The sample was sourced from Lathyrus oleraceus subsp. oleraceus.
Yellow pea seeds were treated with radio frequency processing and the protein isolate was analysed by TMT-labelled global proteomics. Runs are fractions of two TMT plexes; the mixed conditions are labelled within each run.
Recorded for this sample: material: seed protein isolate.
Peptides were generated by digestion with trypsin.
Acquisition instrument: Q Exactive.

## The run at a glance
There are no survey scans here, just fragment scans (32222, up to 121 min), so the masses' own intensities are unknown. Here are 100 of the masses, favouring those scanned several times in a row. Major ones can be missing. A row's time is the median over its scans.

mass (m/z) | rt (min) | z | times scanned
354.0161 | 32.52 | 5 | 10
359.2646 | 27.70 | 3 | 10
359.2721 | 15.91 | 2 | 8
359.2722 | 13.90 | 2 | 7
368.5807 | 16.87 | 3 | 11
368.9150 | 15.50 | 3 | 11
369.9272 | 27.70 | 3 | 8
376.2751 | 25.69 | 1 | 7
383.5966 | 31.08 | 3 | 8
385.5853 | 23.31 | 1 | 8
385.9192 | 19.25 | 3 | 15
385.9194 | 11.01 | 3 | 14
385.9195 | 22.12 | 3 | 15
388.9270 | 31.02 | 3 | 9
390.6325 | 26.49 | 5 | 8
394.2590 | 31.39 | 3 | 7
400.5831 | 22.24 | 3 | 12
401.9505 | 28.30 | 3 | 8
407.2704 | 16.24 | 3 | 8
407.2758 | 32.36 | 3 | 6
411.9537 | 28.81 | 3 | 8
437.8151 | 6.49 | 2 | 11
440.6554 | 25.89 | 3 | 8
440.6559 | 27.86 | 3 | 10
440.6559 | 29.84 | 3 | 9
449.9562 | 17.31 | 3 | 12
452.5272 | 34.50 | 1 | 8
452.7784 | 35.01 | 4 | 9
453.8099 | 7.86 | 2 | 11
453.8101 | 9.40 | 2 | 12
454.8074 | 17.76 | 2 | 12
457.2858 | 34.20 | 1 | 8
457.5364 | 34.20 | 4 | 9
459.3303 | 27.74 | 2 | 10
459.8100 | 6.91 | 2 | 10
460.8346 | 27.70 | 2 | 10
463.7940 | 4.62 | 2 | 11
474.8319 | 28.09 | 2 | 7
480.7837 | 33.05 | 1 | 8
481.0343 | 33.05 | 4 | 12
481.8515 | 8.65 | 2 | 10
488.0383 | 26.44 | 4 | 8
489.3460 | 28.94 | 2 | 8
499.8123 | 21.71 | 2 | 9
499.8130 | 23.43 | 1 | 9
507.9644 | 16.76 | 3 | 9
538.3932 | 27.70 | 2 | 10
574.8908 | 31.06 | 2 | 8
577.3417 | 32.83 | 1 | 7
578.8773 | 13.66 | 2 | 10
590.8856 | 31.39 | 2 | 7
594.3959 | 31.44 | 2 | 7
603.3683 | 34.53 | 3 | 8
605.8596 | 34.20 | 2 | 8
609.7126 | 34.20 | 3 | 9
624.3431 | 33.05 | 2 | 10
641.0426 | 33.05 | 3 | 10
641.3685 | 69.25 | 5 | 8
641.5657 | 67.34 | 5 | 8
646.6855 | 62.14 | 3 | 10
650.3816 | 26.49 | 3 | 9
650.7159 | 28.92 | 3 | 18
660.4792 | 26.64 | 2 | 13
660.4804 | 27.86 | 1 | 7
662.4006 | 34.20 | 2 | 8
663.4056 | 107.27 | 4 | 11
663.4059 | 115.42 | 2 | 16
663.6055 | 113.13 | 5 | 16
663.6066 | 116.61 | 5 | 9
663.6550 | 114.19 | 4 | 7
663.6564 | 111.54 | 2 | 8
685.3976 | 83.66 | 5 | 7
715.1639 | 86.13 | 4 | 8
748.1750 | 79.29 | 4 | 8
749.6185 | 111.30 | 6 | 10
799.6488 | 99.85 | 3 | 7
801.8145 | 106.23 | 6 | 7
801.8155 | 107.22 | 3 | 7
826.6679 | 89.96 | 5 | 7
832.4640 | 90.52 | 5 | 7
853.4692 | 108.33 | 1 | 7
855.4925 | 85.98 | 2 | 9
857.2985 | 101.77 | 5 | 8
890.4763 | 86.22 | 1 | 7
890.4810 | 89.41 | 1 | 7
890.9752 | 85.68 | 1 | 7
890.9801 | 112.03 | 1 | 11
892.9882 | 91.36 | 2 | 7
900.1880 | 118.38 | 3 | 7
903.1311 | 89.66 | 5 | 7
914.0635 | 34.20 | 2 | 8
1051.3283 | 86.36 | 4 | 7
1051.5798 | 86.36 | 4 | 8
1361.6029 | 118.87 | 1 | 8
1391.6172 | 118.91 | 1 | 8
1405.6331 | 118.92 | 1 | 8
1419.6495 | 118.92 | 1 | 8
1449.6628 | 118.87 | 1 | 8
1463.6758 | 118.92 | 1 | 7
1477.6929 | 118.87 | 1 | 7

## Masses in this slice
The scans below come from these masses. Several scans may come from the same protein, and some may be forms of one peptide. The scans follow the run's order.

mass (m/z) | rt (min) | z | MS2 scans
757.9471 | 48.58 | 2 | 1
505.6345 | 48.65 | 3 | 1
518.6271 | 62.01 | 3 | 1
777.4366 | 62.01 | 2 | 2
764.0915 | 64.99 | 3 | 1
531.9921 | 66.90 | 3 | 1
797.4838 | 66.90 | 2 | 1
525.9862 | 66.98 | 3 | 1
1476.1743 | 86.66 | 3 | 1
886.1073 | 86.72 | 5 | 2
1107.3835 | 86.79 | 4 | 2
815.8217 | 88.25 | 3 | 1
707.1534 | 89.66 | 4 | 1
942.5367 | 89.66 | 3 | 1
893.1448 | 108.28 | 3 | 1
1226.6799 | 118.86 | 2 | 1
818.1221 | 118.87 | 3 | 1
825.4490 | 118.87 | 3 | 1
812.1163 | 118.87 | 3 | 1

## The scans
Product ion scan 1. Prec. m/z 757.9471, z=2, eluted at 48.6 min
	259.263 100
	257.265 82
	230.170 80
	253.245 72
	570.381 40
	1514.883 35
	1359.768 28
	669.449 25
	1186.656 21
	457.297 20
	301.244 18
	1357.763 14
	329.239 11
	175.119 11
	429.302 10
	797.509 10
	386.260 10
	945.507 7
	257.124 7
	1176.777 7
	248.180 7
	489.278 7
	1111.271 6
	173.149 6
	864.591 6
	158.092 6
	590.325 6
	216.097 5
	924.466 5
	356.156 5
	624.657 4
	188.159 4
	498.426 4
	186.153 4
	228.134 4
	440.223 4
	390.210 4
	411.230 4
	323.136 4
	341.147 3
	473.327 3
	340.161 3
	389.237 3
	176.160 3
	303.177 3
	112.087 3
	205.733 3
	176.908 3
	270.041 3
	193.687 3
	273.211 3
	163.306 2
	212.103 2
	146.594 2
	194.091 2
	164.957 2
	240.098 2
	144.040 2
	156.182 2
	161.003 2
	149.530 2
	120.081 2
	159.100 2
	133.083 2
Peptide call: [+229.1629]-VGALVQQTVSQR (prob. 99%)
Source protein: Aldehyde dehydrogenase family 7 member A1 (P25795)
Explained peaks:
230.170 whole tag
570.381 b4
1514.883 parent
669.449 b5
1186.656 y11
457.297 b3
301.244 a1
329.239 b1
175.119 y1
429.302 a3
797.509 b6
386.260 b2
945.507 y8
489.278 y4
158.092 y1-NH3
590.325 y5
390.210 y3
303.177 y2
112.087 R-NH3 immonium

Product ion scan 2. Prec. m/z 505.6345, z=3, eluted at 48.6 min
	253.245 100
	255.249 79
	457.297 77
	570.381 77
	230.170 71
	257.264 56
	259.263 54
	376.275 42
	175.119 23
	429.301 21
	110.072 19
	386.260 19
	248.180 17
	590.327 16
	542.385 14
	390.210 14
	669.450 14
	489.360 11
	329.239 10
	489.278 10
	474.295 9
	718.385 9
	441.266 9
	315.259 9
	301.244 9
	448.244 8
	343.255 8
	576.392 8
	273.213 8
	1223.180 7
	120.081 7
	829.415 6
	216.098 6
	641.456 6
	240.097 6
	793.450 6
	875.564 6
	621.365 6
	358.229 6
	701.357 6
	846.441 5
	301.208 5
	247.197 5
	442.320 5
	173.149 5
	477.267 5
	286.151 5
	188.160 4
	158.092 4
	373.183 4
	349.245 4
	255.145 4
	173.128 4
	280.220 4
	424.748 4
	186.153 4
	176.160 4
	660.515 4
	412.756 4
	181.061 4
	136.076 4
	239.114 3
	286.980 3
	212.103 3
The same neutral mass as scan 1, at another charge and at about the same time. Shared peaks include that scan's b2, b3, b4, b5, y1, y3, y4 and y5.
Peptide call: [+229.1629]-VGALVQQTVSQR (prob. 99%)
Source protein: Aldehyde dehydrogenase family 7 member A1 (P25795)
Explained peaks:
457.297 b3
570.381 b4
230.170 whole tag
175.119 y1
429.301 a3
386.260 b2
590.327 y5
542.385 a4
390.210 y3
669.450 b5
329.239 b1
489.278 y4
718.385 y6
301.244 a1
829.415 y7-NH3
641.456 a5
701.357 y6-NH3
846.441 y7
286.151 y2-NH3
158.092 y1-NH3
373.183 y3-NH3

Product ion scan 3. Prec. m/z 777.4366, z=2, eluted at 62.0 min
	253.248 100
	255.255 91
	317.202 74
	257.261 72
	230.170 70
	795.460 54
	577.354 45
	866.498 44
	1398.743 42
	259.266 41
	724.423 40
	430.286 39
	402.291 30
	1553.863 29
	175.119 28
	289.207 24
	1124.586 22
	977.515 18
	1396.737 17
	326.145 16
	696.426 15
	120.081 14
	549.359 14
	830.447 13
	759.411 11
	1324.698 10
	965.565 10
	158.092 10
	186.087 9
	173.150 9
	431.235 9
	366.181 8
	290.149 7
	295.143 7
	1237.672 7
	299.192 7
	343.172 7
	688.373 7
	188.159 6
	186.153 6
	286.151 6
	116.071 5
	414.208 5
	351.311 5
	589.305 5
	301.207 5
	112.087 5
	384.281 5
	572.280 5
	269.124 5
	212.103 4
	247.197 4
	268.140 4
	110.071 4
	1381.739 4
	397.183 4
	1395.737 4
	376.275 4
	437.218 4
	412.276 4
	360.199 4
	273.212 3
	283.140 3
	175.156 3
Peptide call: [+229.1629]-SIFFAAVGTAGQR (prob. 99%)
Source protein: Aldehyde dehydrogenase family 7 member A1 (P25795)
Explained peaks:
317.202 b1
230.170 whole tag
795.460 b5
577.354 b3
866.498 b6
724.423 b4
430.286 b2
402.291 a2
1553.863 parent
175.119 y1
289.207 a1
1124.586 y11
977.515 y10
696.426 a4
120.081 F immonium
549.359 a3
830.447 y9
759.411 y8
965.565 b7
158.092 y1-NH3
186.087 internal-GQ
431.235 y4
366.181 internal-FFA
290.149 internal-FAA
295.143 internal-FF
1237.672 y12
343.172 y3-NH3
688.373 y7
286.151 y2-NH3
414.208 y4-NH3
589.305 y6
112.087 R-NH3 immonium
572.280 y6-NH3
437.218 internal-FFAA
412.276 b2-H2O
360.199 y3

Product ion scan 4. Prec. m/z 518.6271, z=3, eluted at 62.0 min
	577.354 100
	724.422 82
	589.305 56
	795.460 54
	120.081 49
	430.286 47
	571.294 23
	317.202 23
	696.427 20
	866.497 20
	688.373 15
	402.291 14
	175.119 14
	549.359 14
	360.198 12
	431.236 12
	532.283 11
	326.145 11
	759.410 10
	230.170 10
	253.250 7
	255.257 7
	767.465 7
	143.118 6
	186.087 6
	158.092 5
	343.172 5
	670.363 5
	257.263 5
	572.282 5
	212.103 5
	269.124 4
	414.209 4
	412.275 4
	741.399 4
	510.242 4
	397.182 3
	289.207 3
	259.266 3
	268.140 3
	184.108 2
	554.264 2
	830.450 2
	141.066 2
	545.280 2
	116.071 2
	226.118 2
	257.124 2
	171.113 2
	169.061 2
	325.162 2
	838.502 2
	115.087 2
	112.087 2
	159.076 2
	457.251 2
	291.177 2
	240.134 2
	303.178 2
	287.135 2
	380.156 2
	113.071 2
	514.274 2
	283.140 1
Same neutral mass as scan 3, in a different charge state and at about the same time. Shared peaks include that scan's b6, y1, y3, y4, y6, y7, y8 and y9.
Peptide call: [+229.1629]-SIFFAAVGTAGQR (prob. 99%)
Source protein: Aldehyde dehydrogenase family 7 member A1 (P25795)
Explained peaks:
577.354 b3
724.422 b4
589.305 y6
795.460 b5
120.081 F immonium
430.286 b2
571.294 y6-H2O
317.202 b1
696.427 a4
866.497 b6
688.373 y7
402.291 a2
175.119 y1
549.359 a3
360.198 y3
431.236 y4
532.283 y5
759.410 y8
230.170 whole tag
767.465 a5
143.118 internal-AV-CO
186.087 internal-GQ
158.092 y1-NH3
343.172 y3-NH3
670.363 y7-H2O
572.282 y6-NH3
414.209 y4-NH3
412.275 b2-H2O
741.399 y8-H2O
289.207 a1
830.450 y9
141.066 internal-GT-H2O
257.124 internal-AGQ
171.113 internal-AV
838.502 a6
112.087 R-NH3 immonium
159.076 internal-GT
303.178 y2
287.135 internal-GTAG
514.274 y5-H2O

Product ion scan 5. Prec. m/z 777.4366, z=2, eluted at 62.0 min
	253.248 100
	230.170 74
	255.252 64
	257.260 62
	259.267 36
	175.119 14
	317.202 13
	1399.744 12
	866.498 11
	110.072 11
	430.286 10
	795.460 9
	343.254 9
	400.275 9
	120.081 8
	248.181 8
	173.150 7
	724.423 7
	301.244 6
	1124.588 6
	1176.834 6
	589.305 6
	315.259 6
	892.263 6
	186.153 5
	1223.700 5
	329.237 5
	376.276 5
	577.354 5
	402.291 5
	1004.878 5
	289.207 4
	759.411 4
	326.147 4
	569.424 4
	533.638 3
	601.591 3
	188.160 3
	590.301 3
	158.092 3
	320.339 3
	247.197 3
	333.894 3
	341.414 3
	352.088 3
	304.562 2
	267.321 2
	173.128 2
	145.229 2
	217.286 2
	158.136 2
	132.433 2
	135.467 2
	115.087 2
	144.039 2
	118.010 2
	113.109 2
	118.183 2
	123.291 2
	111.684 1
Same precursor as scan 3 and at about the same time. Recurring here: that scan's b3, b4, b5, b6, y1, y6, y8 and y11.
Peptide call: [+229.1629]-SIFFAAVGTAGQR (prob. 99%)
Source protein: Aldehyde dehydrogenase family 7 member A1 (P25795)
Explained peaks:
230.170 whole tag
175.119 y1
317.202 b1
866.498 b6
430.286 b2
795.460 b5
120.081 F immonium
724.423 b4
1124.588 y11
589.305 y6
577.354 b3
402.291 a2
289.207 a1
759.411 y8
158.092 y1-NH3

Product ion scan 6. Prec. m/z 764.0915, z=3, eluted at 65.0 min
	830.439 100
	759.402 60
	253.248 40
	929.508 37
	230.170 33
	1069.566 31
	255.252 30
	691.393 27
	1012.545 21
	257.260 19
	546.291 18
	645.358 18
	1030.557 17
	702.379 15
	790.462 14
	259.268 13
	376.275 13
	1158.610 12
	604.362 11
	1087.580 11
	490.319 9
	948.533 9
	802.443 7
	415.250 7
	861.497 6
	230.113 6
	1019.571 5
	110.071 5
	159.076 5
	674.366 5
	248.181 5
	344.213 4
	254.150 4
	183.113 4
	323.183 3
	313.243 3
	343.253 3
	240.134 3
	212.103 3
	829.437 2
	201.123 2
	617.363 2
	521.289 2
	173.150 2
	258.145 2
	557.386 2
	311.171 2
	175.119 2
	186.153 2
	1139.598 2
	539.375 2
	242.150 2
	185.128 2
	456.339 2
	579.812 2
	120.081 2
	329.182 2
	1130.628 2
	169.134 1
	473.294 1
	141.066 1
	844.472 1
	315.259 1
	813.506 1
Peptide call: [+229.1629]-NAMVGGAVTGALASAVSNNK[+229.1629] (prob. 99%)
Source protein: Outer envelope pore protein 16 (KIW84_057846, A0A9D4X498)
Explained peaks:
830.439 b7
759.402 b6
929.508 b8
230.170 whole tag
1069.566 b10-H2O
691.393 y4
1012.545 b9-H2O
546.291 b3
645.358 b4
1030.557 b9
702.379 b5
790.462 y5
376.275 y1
1158.610 b11
604.362 y3
1087.580 b10
490.319 y2
948.533 y7
802.443 a7
415.250 b2
861.497 y6
230.113 internal-TGA
1019.571 y8
159.076 internal-TG
674.366 y4-NH3
344.213 b1
183.113 internal-VT-H2O
240.134 internal-VTG-H2O
212.103 internal-TGA-H2O
201.123 internal-VT
617.363 a4
258.145 internal-VTG
242.150 internal-GAL
185.128 internal-AL
329.182 internal-GAVT
473.294 y2-NH3
141.066 internal-TG-H2O
844.472 y6-NH3

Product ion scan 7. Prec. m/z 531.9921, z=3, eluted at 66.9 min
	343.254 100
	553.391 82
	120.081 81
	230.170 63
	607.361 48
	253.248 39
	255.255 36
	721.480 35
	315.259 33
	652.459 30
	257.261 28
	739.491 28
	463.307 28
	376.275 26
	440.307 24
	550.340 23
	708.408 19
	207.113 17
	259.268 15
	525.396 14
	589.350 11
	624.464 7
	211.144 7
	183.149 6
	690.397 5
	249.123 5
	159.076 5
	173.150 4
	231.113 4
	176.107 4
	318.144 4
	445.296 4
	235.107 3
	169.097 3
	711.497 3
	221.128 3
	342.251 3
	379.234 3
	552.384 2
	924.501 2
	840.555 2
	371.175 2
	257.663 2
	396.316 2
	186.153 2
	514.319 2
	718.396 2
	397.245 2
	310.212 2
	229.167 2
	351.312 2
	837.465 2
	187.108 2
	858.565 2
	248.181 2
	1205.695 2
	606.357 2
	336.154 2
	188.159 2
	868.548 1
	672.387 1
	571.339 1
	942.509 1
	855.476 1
Peptide call: [+229.1629]-IPLVSFTGSSK[+229.1629] (prob. 99%)
Source protein: Aldehyde dehydrogenase family 7 member A1 (P25795)
Explained peaks:
343.254 b1
553.391 b3
120.081 F immonium
230.170 whole tag
607.361 y4
721.480 b5-H2O
315.259 a1
652.459 b4
739.491 b5
463.307 y2
376.275 y1
440.307 b2
550.340 y3
708.408 y5
207.113 internal-SF-CO
525.396 a3
589.350 y4-H2O
624.464 a4
211.144 internal-PL
183.149 internal-PL-CO
690.397 y5-H2O
249.123 internal-FT
159.076 internal-TG
231.113 internal-FT-H2O
318.144 internal-SFT-H2O
445.296 y2-H2O
235.107 internal-SF
169.097 internal-VS-H2O
711.497 a5
221.128 internal-FT-CO
924.501 y7-H2O
397.245 internal-PLVS
310.212 internal-PLV
837.465 y6-H2O
187.108 internal-VS
336.154 internal-SFT
868.548 b6-H2O
942.509 y7
855.476 y6

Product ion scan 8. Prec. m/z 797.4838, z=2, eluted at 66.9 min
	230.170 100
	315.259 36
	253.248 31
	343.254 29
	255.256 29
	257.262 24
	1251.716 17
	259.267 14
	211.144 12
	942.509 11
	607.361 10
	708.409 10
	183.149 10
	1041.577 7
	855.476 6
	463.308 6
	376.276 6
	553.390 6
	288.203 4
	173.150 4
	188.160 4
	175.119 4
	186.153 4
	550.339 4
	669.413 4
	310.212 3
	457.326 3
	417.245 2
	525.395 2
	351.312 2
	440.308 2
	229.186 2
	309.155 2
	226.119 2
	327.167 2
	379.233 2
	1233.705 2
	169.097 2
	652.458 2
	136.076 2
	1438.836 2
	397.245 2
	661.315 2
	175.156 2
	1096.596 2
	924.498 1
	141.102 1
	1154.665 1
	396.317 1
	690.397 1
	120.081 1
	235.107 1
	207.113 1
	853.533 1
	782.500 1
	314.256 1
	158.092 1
The same neutral mass as scan 7, in a different charge state and at about the same time. Shared peaks include that scan's b4, y1, y2, y3, y4, y5, y6 and y7.
Peptide call: [+229.1629]-IPLVSFTGSSK[+229.1629] (prob. 99%)
Source protein: Aldehyde dehydrogenase family 7 member A1 (P25795)
Explained peaks:
230.170 whole tag
315.259 a1
343.254 b1
1251.716 y10
942.509 y7
607.361 y4
708.409 y5
1041.577 y8
855.476 y6
463.308 y2
376.276 y1
553.390 b3
550.339 y3
310.212 internal-PLV
525.395 a3
440.308 b2
1233.705 y10-H2O
652.458 b4
397.245 internal-PLVS
924.498 y7-H2O
1154.665 y9
690.397 y5-H2O
120.081 F immonium
Probably co-isolated: [+229.1629]-LPAGTIAYLVNRDDEDELR (3+), giving y1 175.119, y2 288.203, y3 417.245, y5 661.315, b5 669.413, b6 782.500, b7 853.533

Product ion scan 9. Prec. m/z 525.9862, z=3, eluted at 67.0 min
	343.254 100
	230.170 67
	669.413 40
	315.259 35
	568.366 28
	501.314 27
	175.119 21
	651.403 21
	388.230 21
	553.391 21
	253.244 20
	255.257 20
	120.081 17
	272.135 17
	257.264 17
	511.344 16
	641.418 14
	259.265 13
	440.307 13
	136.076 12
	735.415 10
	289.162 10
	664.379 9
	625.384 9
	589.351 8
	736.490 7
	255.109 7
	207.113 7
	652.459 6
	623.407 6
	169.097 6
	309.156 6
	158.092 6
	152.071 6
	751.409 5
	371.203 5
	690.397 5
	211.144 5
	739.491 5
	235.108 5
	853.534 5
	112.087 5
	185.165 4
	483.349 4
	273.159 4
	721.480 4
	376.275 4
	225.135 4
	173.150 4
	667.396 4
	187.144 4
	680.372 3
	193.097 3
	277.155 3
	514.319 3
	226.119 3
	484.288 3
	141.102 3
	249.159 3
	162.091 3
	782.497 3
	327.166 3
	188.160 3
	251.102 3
Peptide call: [+229.1629]-IPLVSFTGS[-18.0106]SK[+229.1629] (prob. 45%) / [+229.1629]-IPLVSFTGSS[-18.0106]K[+229.1629] (prob. 45%)
Same sequence; the site is what is uncertain.
Source protein: Aldehyde dehydrogenase family 7 member A1 (P25795)
Explained peaks, assuming the first:
343.254 b1
230.170 whole tag
315.259 a1
553.391 b3
120.081 F immonium
440.307 b2
589.351 y4
652.459 b4
690.397 y5
739.491 b5
721.480 b5-H2O
376.275 y1
514.319 y3-H2O

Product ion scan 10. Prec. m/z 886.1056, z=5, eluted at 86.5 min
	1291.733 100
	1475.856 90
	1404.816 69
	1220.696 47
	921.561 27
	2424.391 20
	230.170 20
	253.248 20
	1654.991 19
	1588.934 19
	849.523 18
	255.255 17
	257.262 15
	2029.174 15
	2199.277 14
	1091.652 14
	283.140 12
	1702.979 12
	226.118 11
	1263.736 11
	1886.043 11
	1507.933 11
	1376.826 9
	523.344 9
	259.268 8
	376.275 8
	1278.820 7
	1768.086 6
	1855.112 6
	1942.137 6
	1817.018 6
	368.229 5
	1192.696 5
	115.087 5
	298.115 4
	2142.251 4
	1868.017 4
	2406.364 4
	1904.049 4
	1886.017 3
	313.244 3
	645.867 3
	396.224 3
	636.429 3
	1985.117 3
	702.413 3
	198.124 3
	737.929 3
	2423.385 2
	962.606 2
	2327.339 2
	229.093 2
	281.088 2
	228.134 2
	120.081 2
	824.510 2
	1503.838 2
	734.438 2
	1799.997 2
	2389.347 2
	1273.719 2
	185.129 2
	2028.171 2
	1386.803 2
Peptide call: [+229.1629]-FK[+229.1629]DLEEAIALNNSVPQGLSSSIFTQK[+229.1629]PSTIFK[+229.1629] (prob. 99%)
Source protein: Aldehyde dehydrogenase family 7 member A1 (P25795)
Explained peaks:
1291.733 b7
1475.856 b9
1404.816 b8
1220.696 b6
921.561 y6
2424.391 y18
230.170 whole tag
1654.991 y10
1588.934 b10
849.523 b3
2029.174 y14
2199.277 y16
1091.652 b5
283.140 internal-PQG
1702.979 b11
226.118 internal-PQ
1263.736 a7
1886.043 b13-H2O
1507.933 y9
1376.826 a8
523.344 y2
376.275 y1
1278.820 y7
1768.086 y11
1855.112 y12
1942.137 y13
1817.018 b12
1192.696 a6
2142.251 y15
2406.364 y18-H2O
1904.049 b13
396.224 internal-PQGL
636.429 y3
1985.117 b14-H2O
198.124 internal-PQ-CO
962.606 b4
2327.339 y17
229.093 internal-NN
228.134 internal-LN
120.081 F immonium
824.510 y5
734.438 internal-FTQK[+229.1629]
1799.997 b12-NH3
1273.719 b7-H2O
185.129 internal-AI
1386.803 b8-H2O

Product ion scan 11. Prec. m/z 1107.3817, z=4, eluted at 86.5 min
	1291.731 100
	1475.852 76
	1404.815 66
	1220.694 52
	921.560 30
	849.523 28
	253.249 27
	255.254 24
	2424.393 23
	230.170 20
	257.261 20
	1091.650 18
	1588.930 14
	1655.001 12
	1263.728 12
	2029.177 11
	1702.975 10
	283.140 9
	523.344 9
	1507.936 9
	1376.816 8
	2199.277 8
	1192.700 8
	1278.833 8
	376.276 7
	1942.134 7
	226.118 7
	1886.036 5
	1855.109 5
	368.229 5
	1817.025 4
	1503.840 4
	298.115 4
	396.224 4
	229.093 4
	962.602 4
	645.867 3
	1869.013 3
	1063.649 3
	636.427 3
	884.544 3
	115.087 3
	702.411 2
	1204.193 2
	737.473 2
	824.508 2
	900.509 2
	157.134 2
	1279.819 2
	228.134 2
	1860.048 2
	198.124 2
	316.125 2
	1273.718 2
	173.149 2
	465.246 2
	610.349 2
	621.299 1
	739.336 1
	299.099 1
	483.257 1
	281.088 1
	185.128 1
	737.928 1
Same neutral mass as scan 10, at another charge and at about the same time. The peaks in common include scan 10's y6, y9, y10, y12, y13, y14, y16 and y18.
Peptide call: [+229.1629]-FK[+229.1629]DLEEAIALNNSVPQGLSSSIFTQK[+229.1629]PSTIFK[+229.1629] (prob. 99%)
Source protein: Aldehyde dehydrogenase family 7 member A1 (P25795)
Explained peaks:
1291.731 b7
1475.852 b9
1404.815 b8
1220.694 b6
921.560 y6
849.523 b3
2424.393 y18
230.170 whole tag
1091.650 b5
1588.930 b10
1655.001 y10
1263.728 a7
2029.177 y14
1702.975 b11
283.140 internal-PQG
523.344 y2
1507.936 y9
1376.816 a8
2199.277 y16
1192.700 a6
376.276 y1
1942.134 y13
226.118 internal-PQ
1886.036 b13-H2O
1855.109 y12
1817.025 b12
298.115 internal-NNS-H2O
396.224 internal-PQGL
229.093 internal-NN
962.602 b4
1063.649 a5
636.427 y3
884.544 y11++
1204.193 y18-NH3++
737.473 y4
824.508 y5
900.509 b12-NH3++
157.134 internal-AI-CO
228.134 internal-LN
198.124 internal-PQ-CO
316.125 internal-NNS
1273.718 b7-H2O
483.257 internal-PQGLS
185.128 internal-AI

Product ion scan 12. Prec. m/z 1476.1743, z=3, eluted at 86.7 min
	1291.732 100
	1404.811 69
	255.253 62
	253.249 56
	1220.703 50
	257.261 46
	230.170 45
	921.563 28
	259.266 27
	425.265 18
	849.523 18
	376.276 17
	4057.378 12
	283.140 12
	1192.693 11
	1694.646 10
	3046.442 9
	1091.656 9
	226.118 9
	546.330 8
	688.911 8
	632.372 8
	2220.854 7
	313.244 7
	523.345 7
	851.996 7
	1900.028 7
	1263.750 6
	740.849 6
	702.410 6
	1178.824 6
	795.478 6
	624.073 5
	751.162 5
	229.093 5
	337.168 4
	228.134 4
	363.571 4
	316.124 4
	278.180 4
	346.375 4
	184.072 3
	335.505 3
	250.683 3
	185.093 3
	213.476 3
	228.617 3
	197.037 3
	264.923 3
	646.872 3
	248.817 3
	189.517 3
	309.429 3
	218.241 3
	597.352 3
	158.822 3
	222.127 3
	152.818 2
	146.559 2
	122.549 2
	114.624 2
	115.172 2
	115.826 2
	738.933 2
Same neutral mass as scan 11, in a different charge state and at about the same time. Recurring here: scan 11's b3, b5, b6, b7, b8, y1, y2 and y6.
Peptide call: [+229.1629]-FK[+229.1629]DLEEAIALNNSVPQGLSSSIFTQK[+229.1629]PSTIFK[+229.1629] (prob. 90%)
Source protein: Aldehyde dehydrogenase family 7 member A1 (P25795)
Explained peaks:
1291.732 b7
1404.811 b8
1220.703 b6
230.170 whole tag
921.563 y6
425.265 b3++
849.523 b3
376.276 y1
283.140 internal-PQG
1192.693 a6
1091.656 b5
226.118 internal-PQ
546.330 b5++
523.345 y2
851.996 b11++
229.093 internal-NN
228.134 internal-LN
316.124 internal-NNS
185.093 internal-PS

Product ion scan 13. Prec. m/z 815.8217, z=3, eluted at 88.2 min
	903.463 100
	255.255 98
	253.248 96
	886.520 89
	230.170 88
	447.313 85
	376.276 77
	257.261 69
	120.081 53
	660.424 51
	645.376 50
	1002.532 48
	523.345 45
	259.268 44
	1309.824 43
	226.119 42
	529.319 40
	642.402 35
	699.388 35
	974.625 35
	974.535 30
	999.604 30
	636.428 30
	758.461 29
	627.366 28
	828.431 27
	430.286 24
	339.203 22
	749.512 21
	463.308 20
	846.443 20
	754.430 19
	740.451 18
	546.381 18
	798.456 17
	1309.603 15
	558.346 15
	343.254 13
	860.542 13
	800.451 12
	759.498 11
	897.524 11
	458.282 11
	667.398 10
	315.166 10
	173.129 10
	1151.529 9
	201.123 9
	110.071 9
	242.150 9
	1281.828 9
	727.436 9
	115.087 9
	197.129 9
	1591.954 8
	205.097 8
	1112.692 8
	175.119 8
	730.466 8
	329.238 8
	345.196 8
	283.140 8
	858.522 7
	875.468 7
Peptide call: [+229.1629]-LSQSIQILSNSAPQLLFK[+229.1629] (prob. 99%)
Source protein: Class IV aminotransferase (KIW84_065631, A0A9D4WF87)
Explained peaks:
886.520 b6
230.170 whole tag
376.276 y1
120.081 F immonium
645.376 b4
523.345 y2
974.625 y6
999.604 b7
636.428 y3
758.461 b5
627.366 b4-H2O
430.286 b2
339.203 internal-PQL
749.512 y4
740.451 b5-H2O
558.346 b3
343.254 b1
860.542 y5-NH3
315.166 internal-LSN
1112.692 b8
730.466 a5
858.522 a6

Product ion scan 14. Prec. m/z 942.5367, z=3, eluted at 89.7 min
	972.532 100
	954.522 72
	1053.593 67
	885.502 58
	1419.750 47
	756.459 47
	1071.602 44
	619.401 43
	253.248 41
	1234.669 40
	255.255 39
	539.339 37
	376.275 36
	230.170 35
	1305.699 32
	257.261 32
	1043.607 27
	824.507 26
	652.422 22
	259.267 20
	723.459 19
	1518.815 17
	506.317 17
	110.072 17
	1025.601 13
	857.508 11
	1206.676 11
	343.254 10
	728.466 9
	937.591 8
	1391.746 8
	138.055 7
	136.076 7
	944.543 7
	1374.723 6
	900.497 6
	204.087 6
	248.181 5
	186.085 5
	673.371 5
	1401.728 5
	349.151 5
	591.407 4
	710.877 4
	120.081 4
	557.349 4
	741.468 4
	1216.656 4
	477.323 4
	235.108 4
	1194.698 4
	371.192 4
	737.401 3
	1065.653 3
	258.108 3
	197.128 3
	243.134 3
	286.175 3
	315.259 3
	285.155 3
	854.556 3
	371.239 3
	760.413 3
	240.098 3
Peptide call: [+229.1629]-LYLHESVYANVLEQLTALYK[+229.1629] (prob. 99%)
Source protein: Aldehyde dehydrogenase family 7 member A1 (P25795)
Explained peaks:
972.532 b6
954.522 b6-H2O
1053.593 b7-H2O
885.502 b5
1419.750 b10
756.459 b4
1071.602 b7
619.401 b3
1234.669 b8
539.339 y2
376.275 y1
230.170 whole tag
1305.699 b9
1043.607 a7
824.507 y5
652.422 y3
723.459 y4
1518.815 b11
506.317 b2
110.072 H immonium
857.508 a5
1206.676 a8
343.254 b1
728.466 a4
937.591 y6
1391.746 a10
136.076 Y immonium
944.543 a6
1401.728 b10-H2O
349.151 internal-YAN
591.407 a3
1216.656 b8-H2O
235.108 internal-YA
1194.698 y8
371.192 internal-LEQ
1065.653 y7
258.108 internal-EQ
243.134 internal-LE
286.175 internal-LTA
315.259 a1
285.155 internal-ANV
240.098 internal-EQ-H2O

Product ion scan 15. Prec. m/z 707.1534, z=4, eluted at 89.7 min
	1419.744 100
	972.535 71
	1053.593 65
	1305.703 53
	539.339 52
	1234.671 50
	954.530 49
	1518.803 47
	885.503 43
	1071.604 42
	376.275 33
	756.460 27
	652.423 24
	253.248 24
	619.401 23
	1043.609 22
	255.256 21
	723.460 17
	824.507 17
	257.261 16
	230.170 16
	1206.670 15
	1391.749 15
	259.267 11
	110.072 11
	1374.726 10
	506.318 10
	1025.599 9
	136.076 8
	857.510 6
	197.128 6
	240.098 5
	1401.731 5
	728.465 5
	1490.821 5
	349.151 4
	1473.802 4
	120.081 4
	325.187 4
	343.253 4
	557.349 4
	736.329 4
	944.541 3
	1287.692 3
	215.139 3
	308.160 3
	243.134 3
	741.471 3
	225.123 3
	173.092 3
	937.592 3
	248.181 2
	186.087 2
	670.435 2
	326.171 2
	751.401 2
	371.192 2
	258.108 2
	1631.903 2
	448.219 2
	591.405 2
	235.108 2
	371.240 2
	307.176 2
The same neutral mass as scan 14, in a different charge state and at about the same time. Recurring here: scan 14's b10, b11, y1, y2, y3, y4, y5 and y6.
Peptide call: [+229.1629]-LYLHESVYANVLEQLTALYK[+229.1629] (prob. 99%)
Source protein: Aldehyde dehydrogenase family 7 member A1 (P25795)
Explained peaks:
1419.744 b10
972.535 b6
1053.593 b7-H2O
1305.703 b9
539.339 y2
1234.671 b8
954.530 b6-H2O
1518.803 b11
885.503 b5
1071.604 b7
376.275 y1
756.460 b4
652.423 y3
619.401 b3
1043.609 a7
723.460 y4
824.507 y5
230.170 whole tag
1206.670 a8
1391.749 a10
110.072 H immonium
506.318 b2
136.076 Y immonium
857.510 a5
197.128 internal-LT-H2O
240.098 internal-EQ-H2O
1401.731 b10-H2O
728.465 a4
1490.821 a11
349.151 internal-YAN
343.253 b1
944.541 a6
1287.692 b9-H2O
215.139 internal-LT
243.134 internal-LE
225.123 internal-LE-H2O
173.092 internal-TA
937.592 y6
186.087 internal-AN
751.401 b11-NH3++
371.192 internal-LEQ
258.108 internal-EQ
1631.903 b12
448.219 internal-VYAN
591.405 a3
235.108 internal-YA

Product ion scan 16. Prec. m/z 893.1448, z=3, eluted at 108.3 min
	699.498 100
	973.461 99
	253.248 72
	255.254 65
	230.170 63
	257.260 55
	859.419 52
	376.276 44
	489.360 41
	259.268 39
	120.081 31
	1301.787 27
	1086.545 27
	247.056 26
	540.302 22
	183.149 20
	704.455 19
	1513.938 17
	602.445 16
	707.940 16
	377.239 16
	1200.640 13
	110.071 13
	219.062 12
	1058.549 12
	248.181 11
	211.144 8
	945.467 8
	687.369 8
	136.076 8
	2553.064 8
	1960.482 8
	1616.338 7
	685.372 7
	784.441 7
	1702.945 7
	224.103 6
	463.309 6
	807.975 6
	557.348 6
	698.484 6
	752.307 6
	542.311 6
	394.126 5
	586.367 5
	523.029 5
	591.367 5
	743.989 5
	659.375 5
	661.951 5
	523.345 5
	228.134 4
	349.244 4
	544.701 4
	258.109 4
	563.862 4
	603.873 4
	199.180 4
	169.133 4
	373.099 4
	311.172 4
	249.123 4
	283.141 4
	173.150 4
Peptide call: [+229.1629]-FYFGDNILPC[+45.9877]FESGIPLLK[+229.1629] (prob. 90%)
Source protein: ribose-phosphate diphosphokinase (KIW84_023083, A0A9D5BBP3)
Explained peaks:
699.498 y4
973.461 b6
230.170 whole tag
859.419 b5
376.276 y1
489.360 y2
120.081 F immonium
1086.545 b7
247.056 internal-PC[+45.9877]
540.302 b2
183.149 internal-LP-CO
602.445 y3
377.239 b1
219.062 internal-PC[+45.9877]-CO
1058.549 a7
211.144 internal-LP
945.467 a6
687.369 b3
136.076 Y immonium
394.126 internal-PC[+45.9877]F
659.375 a3
228.134 internal-NI
349.244 a1

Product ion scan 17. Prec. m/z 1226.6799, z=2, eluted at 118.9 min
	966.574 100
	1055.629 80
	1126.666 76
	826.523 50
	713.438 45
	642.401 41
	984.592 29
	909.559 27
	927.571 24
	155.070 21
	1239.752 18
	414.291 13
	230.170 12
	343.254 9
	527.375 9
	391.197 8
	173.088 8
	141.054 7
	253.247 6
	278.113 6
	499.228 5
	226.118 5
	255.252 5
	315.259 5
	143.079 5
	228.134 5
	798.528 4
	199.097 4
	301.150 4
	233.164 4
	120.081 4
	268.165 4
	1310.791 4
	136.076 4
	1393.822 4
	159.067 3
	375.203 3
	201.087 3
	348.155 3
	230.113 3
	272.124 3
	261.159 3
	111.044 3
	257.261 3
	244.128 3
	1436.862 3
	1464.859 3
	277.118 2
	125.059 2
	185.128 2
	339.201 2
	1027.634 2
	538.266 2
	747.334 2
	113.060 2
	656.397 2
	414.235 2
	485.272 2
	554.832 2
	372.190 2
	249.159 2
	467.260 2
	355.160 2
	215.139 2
Peptide call: [+229.1629]-IAIDAITGAAIATAAEFINYLT (prob. 99%)
Source protein: Outer envelope pore protein 16 (KIW84_057846, A0A9D4X498)
Explained peaks:
966.574 b8-H2O
1055.629 b9
1126.666 b10
826.523 b6
713.438 b5
642.401 b4
984.592 b8
909.559 b7-H2O
927.571 b7
1239.752 b11
414.291 b2
230.170 whole tag
343.254 b1
527.375 b3
391.197 internal-INY
278.113 internal-NY
226.118 internal-ATA-H2O
315.259 a1
228.134 internal-IN
798.528 a6
301.150 internal-TGAA
233.164 internal-FI-CO
120.081 F immonium
1310.791 b12
136.076 Y immonium
1393.822 b13-H2O
375.203 internal-FIN
201.087 internal-AE
348.155 internal-AEF
230.113 internal-TGA
272.124 internal-AAE
261.159 internal-FI
244.128 internal-ATA
1464.859 b14-H2O
277.118 internal-EF
185.128 internal-AI
1027.634 a9
538.266 internal-FINY
215.139 y2-H2O

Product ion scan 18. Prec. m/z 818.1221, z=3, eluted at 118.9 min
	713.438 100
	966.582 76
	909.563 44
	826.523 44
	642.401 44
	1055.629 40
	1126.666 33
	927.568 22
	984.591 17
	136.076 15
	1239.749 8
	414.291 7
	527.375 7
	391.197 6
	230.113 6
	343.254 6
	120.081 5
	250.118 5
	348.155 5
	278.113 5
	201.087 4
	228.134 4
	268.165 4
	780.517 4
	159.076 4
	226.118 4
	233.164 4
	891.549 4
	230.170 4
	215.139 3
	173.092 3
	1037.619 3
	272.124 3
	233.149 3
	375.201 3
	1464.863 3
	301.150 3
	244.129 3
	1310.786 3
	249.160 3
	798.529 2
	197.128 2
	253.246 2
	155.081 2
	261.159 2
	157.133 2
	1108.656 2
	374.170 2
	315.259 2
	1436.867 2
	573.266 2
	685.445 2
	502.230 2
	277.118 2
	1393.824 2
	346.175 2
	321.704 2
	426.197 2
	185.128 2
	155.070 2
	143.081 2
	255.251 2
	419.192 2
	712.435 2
The same neutral mass as scan 17, in a different charge state and at about the same time. The peaks in common include scan 17's b5, b6, b7, b8, b9, b10, b11 and b12.
Peptide call: [+229.1629]-IAIDAITGAAIATAAEFINYLT (prob. 99%)
Source protein: Outer envelope pore protein 16 (KIW84_057846, A0A9D4X498)
Explained peaks:
713.438 b5
966.582 b8-H2O
909.563 b7-H2O
826.523 b6
642.401 b4
1055.629 b9
1126.666 b10
927.568 b7
984.591 b8
136.076 Y immonium
1239.749 b11
414.291 b2
527.375 b3
391.197 internal-INY
230.113 internal-TGA
343.254 b1
120.081 F immonium
250.118 internal-NY-CO
348.155 internal-AEF
278.113 internal-NY
201.087 internal-AE
228.134 internal-IN
159.076 internal-TG
226.118 internal-ATA-H2O
233.164 internal-FI-CO
230.170 whole tag
215.139 y2-H2O
173.092 internal-AT
1037.619 b9-H2O
272.124 internal-AAE
233.149 y2
375.201 internal-FIN
1464.863 b14-H2O
301.150 internal-TGAA
244.129 internal-ATA
1310.786 b12
798.529 a6
155.081 internal-AT-H2O
261.159 internal-FI
157.133 internal-AI-CO
1108.656 b10-H2O
315.259 a1
685.445 a5
277.118 internal-EF
1393.824 b13-H2O
185.128 internal-AI
143.081 internal-AA
419.192 internal-AAEF

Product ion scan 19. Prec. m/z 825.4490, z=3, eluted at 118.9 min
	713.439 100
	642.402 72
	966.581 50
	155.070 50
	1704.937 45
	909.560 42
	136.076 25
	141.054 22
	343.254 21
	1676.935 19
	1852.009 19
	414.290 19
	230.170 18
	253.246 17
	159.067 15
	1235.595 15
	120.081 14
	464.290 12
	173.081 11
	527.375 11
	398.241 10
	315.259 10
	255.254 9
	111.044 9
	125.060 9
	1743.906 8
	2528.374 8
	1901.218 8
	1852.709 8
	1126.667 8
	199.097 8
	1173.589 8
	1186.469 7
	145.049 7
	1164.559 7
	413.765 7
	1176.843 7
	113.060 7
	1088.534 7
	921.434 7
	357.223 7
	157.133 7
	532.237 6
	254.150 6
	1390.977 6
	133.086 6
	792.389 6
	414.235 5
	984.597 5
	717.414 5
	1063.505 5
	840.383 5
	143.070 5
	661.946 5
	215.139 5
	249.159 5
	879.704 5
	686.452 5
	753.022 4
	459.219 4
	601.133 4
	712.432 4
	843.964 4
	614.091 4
Against scan 17, the neutral mass is about 21.98 Da heavier. The peaks in common include that scan's b1, b2, b3, b4, b5, b8 and b10.
Peptide call: [+229.1629]-IAIDAITGAAIATAAEFINYLT and a sodium ion in place of a proton (+21.982 Da), position not fixed by the fragments (prob. 90%)
Source protein: Outer envelope pore protein 16 (KIW84_057846, A0A9D4X498)
Explained peaks:
713.439 b5
642.402 b4
966.581 b8-H2O
1704.937 b16
909.560 b7-H2O
136.076 Y immonium
343.254 b1
1676.935 a16
1852.009 b17
414.290 b2
230.170 whole tag
1235.595 y11
120.081 F immonium
527.375 b3
315.259 a1
1743.906 y17-H2O
1126.667 b10
1164.559 y10
921.434 y7
984.597 b8
1063.505 y9
215.139 y2-H2O

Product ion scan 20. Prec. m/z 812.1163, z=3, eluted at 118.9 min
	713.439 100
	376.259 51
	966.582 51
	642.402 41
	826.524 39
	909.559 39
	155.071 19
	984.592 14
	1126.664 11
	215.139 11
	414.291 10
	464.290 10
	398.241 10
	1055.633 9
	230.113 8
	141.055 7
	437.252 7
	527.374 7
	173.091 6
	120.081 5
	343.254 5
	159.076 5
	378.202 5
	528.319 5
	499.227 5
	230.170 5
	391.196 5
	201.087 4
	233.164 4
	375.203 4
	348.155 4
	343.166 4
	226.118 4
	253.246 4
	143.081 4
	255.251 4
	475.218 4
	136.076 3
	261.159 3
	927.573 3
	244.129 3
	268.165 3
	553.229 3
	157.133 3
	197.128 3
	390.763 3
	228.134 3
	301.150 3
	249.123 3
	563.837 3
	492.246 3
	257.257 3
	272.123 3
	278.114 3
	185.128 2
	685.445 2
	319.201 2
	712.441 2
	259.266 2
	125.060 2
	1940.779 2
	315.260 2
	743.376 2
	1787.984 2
Relative to scan 18, this peptide measures about 18.02 Da lighter. Shared peaks include scan 18's b3, b4, b5, b6, b7, b8, b9 and b10. Shifted by that mass: that scan's y2 to 215.139.
Peptide call: [+229.1629]-IAIDAITGAAIATAAEFINYLT[-18.0106] (prob. 85%) / something unlisted (prob. 15%)
Source protein: Outer envelope pore protein 16 (KIW84_057846, A0A9D4X498)
Explained peaks:
713.439 b5
966.582 b8-H2O
642.402 b4
826.524 b6
909.559 b7-H2O
984.592 b8
1126.664 b10
215.139 y2
414.291 b2
1055.633 b9
230.113 internal-TGA
527.374 b3
173.091 internal-AT
120.081 F immonium
343.254 b1
159.076 internal-TG
378.202 y3
230.170 whole tag
391.196 internal-INY
201.087 internal-AE
233.164 internal-FI-CO
375.203 internal-FIN
348.155 internal-AEF
226.118 internal-ATA-H2O
143.081 internal-AA
475.218 y4-NH3
136.076 Y immonium
261.159 internal-FI
927.573 b7
244.129 internal-ATA
157.133 internal-AI-CO
197.128 y2-H2O
228.134 internal-IN
301.150 internal-TGAA
492.246 y4
272.123 internal-AAE
278.114 internal-NY
185.128 internal-AI
685.445 a5
315.260 a1

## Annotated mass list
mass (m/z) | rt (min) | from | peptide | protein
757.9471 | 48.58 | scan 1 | [+229.1629]-VGALVQQTVSQR | Aldehyde dehydrogenase family 7 member A1 (P25795)
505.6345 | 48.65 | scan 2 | [+229.1629]-VGALVQQTVSQR | Aldehyde dehydrogenase family 7 member A1 (P25795)
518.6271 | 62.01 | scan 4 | [+229.1629]-SIFFAAVGTAGQR | Aldehyde dehydrogenase family 7 member A1 (P25795)
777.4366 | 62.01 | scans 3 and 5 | [+229.1629]-SIFFAAVGTAGQR | Aldehyde dehydrogenase family 7 member A1 (P25795)
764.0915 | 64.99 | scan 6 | [+229.1629]-NAMVGGAVTGALASAVSNNK[+229.1629] | Outer envelope pore protein 16 (A0A9D4X498)
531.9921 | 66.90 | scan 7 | [+229.1629]-IPLVSFTGSSK[+229.1629] | Aldehyde dehydrogenase family 7 member A1 (P25795)
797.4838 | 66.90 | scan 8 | [+229.1629]-IPLVSFTGSSK[+229.1629] | Aldehyde dehydrogenase family 7 member A1 (P25795)
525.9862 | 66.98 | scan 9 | [+229.1629]-IPLVSFTGS[-18.0106]SK[+229.1629] (site uncertain) | Aldehyde dehydrogenase family 7 member A1 (P25795)
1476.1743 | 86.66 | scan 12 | [+229.1629]-FK[+229.1629]DLEEAIALNNSVPQGLSSSIFTQK[+229.1629]PSTIFK[+229.1629] | Aldehyde dehydrogenase family 7 member A1 (P25795)
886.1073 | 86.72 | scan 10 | [+229.1629]-FK[+229.1629]DLEEAIALNNSVPQGLSSSIFTQK[+229.1629]PSTIFK[+229.1629] | Aldehyde dehydrogenase family 7 member A1 (P25795)
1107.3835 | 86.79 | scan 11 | [+229.1629]-FK[+229.1629]DLEEAIALNNSVPQGLSSSIFTQK[+229.1629]PSTIFK[+229.1629] | Aldehyde dehydrogenase family 7 member A1 (P25795)
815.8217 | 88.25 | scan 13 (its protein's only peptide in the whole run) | [+229.1629]-LSQSIQILSNSAPQLLFK[+229.1629] | Class IV aminotransferase (A0A9D4WF87) (rests on one peptide)
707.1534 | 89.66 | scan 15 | [+229.1629]-LYLHESVYANVLEQLTALYK[+229.1629] | Aldehyde dehydrogenase family 7 member A1 (P25795)
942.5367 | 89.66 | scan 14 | [+229.1629]-LYLHESVYANVLEQLTALYK[+229.1629] | Aldehyde dehydrogenase family 7 member A1 (P25795)
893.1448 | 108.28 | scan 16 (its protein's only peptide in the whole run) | [+229.1629]-FYFGDNILPC[+45.9877]FESGIPLLK[+229.1629] | ribose-phosphate diphosphokinase (A0A9D5BBP3) (rests on one peptide)
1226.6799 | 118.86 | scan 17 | [+229.1629]-IAIDAITGAAIATAAEFINYLT | Outer envelope pore protein 16 (A0A9D4X498)
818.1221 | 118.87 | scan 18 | [+229.1629]-IAIDAITGAAIATAAEFINYLT | Outer envelope pore protein 16 (A0A9D4X498)
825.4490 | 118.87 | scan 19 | [+229.1629]-IAIDAITGAAIATAAEFINYLT + a sodium ion in place of a proton (+21.982 Da) (site open) | Outer envelope pore protein 16 (A0A9D4X498)
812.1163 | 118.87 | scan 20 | [+229.1629]-IAIDAITGAAIATAAEFINYLT[-18.0106] | Outer envelope pore protein 16 (A0A9D4X498)

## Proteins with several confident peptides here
- Scans 1, 2, 3, 4, 5, 7, 8, 9, 10, 11, 12, 14 and 15: 5 peptides of Aldehyde dehydrogenase family 7 member A1 (P25795). These scans cover residues 237-259, 287-299, 306-325 and 407-438 of its 508 residues.
- Scans 6, 17, 18, 19 and 20: 2 peptides of Outer envelope pore protein 16 (KIW84_057846, A0A9D4X498). These scans cover residues 102-121 and 125-146 of its 146 residues.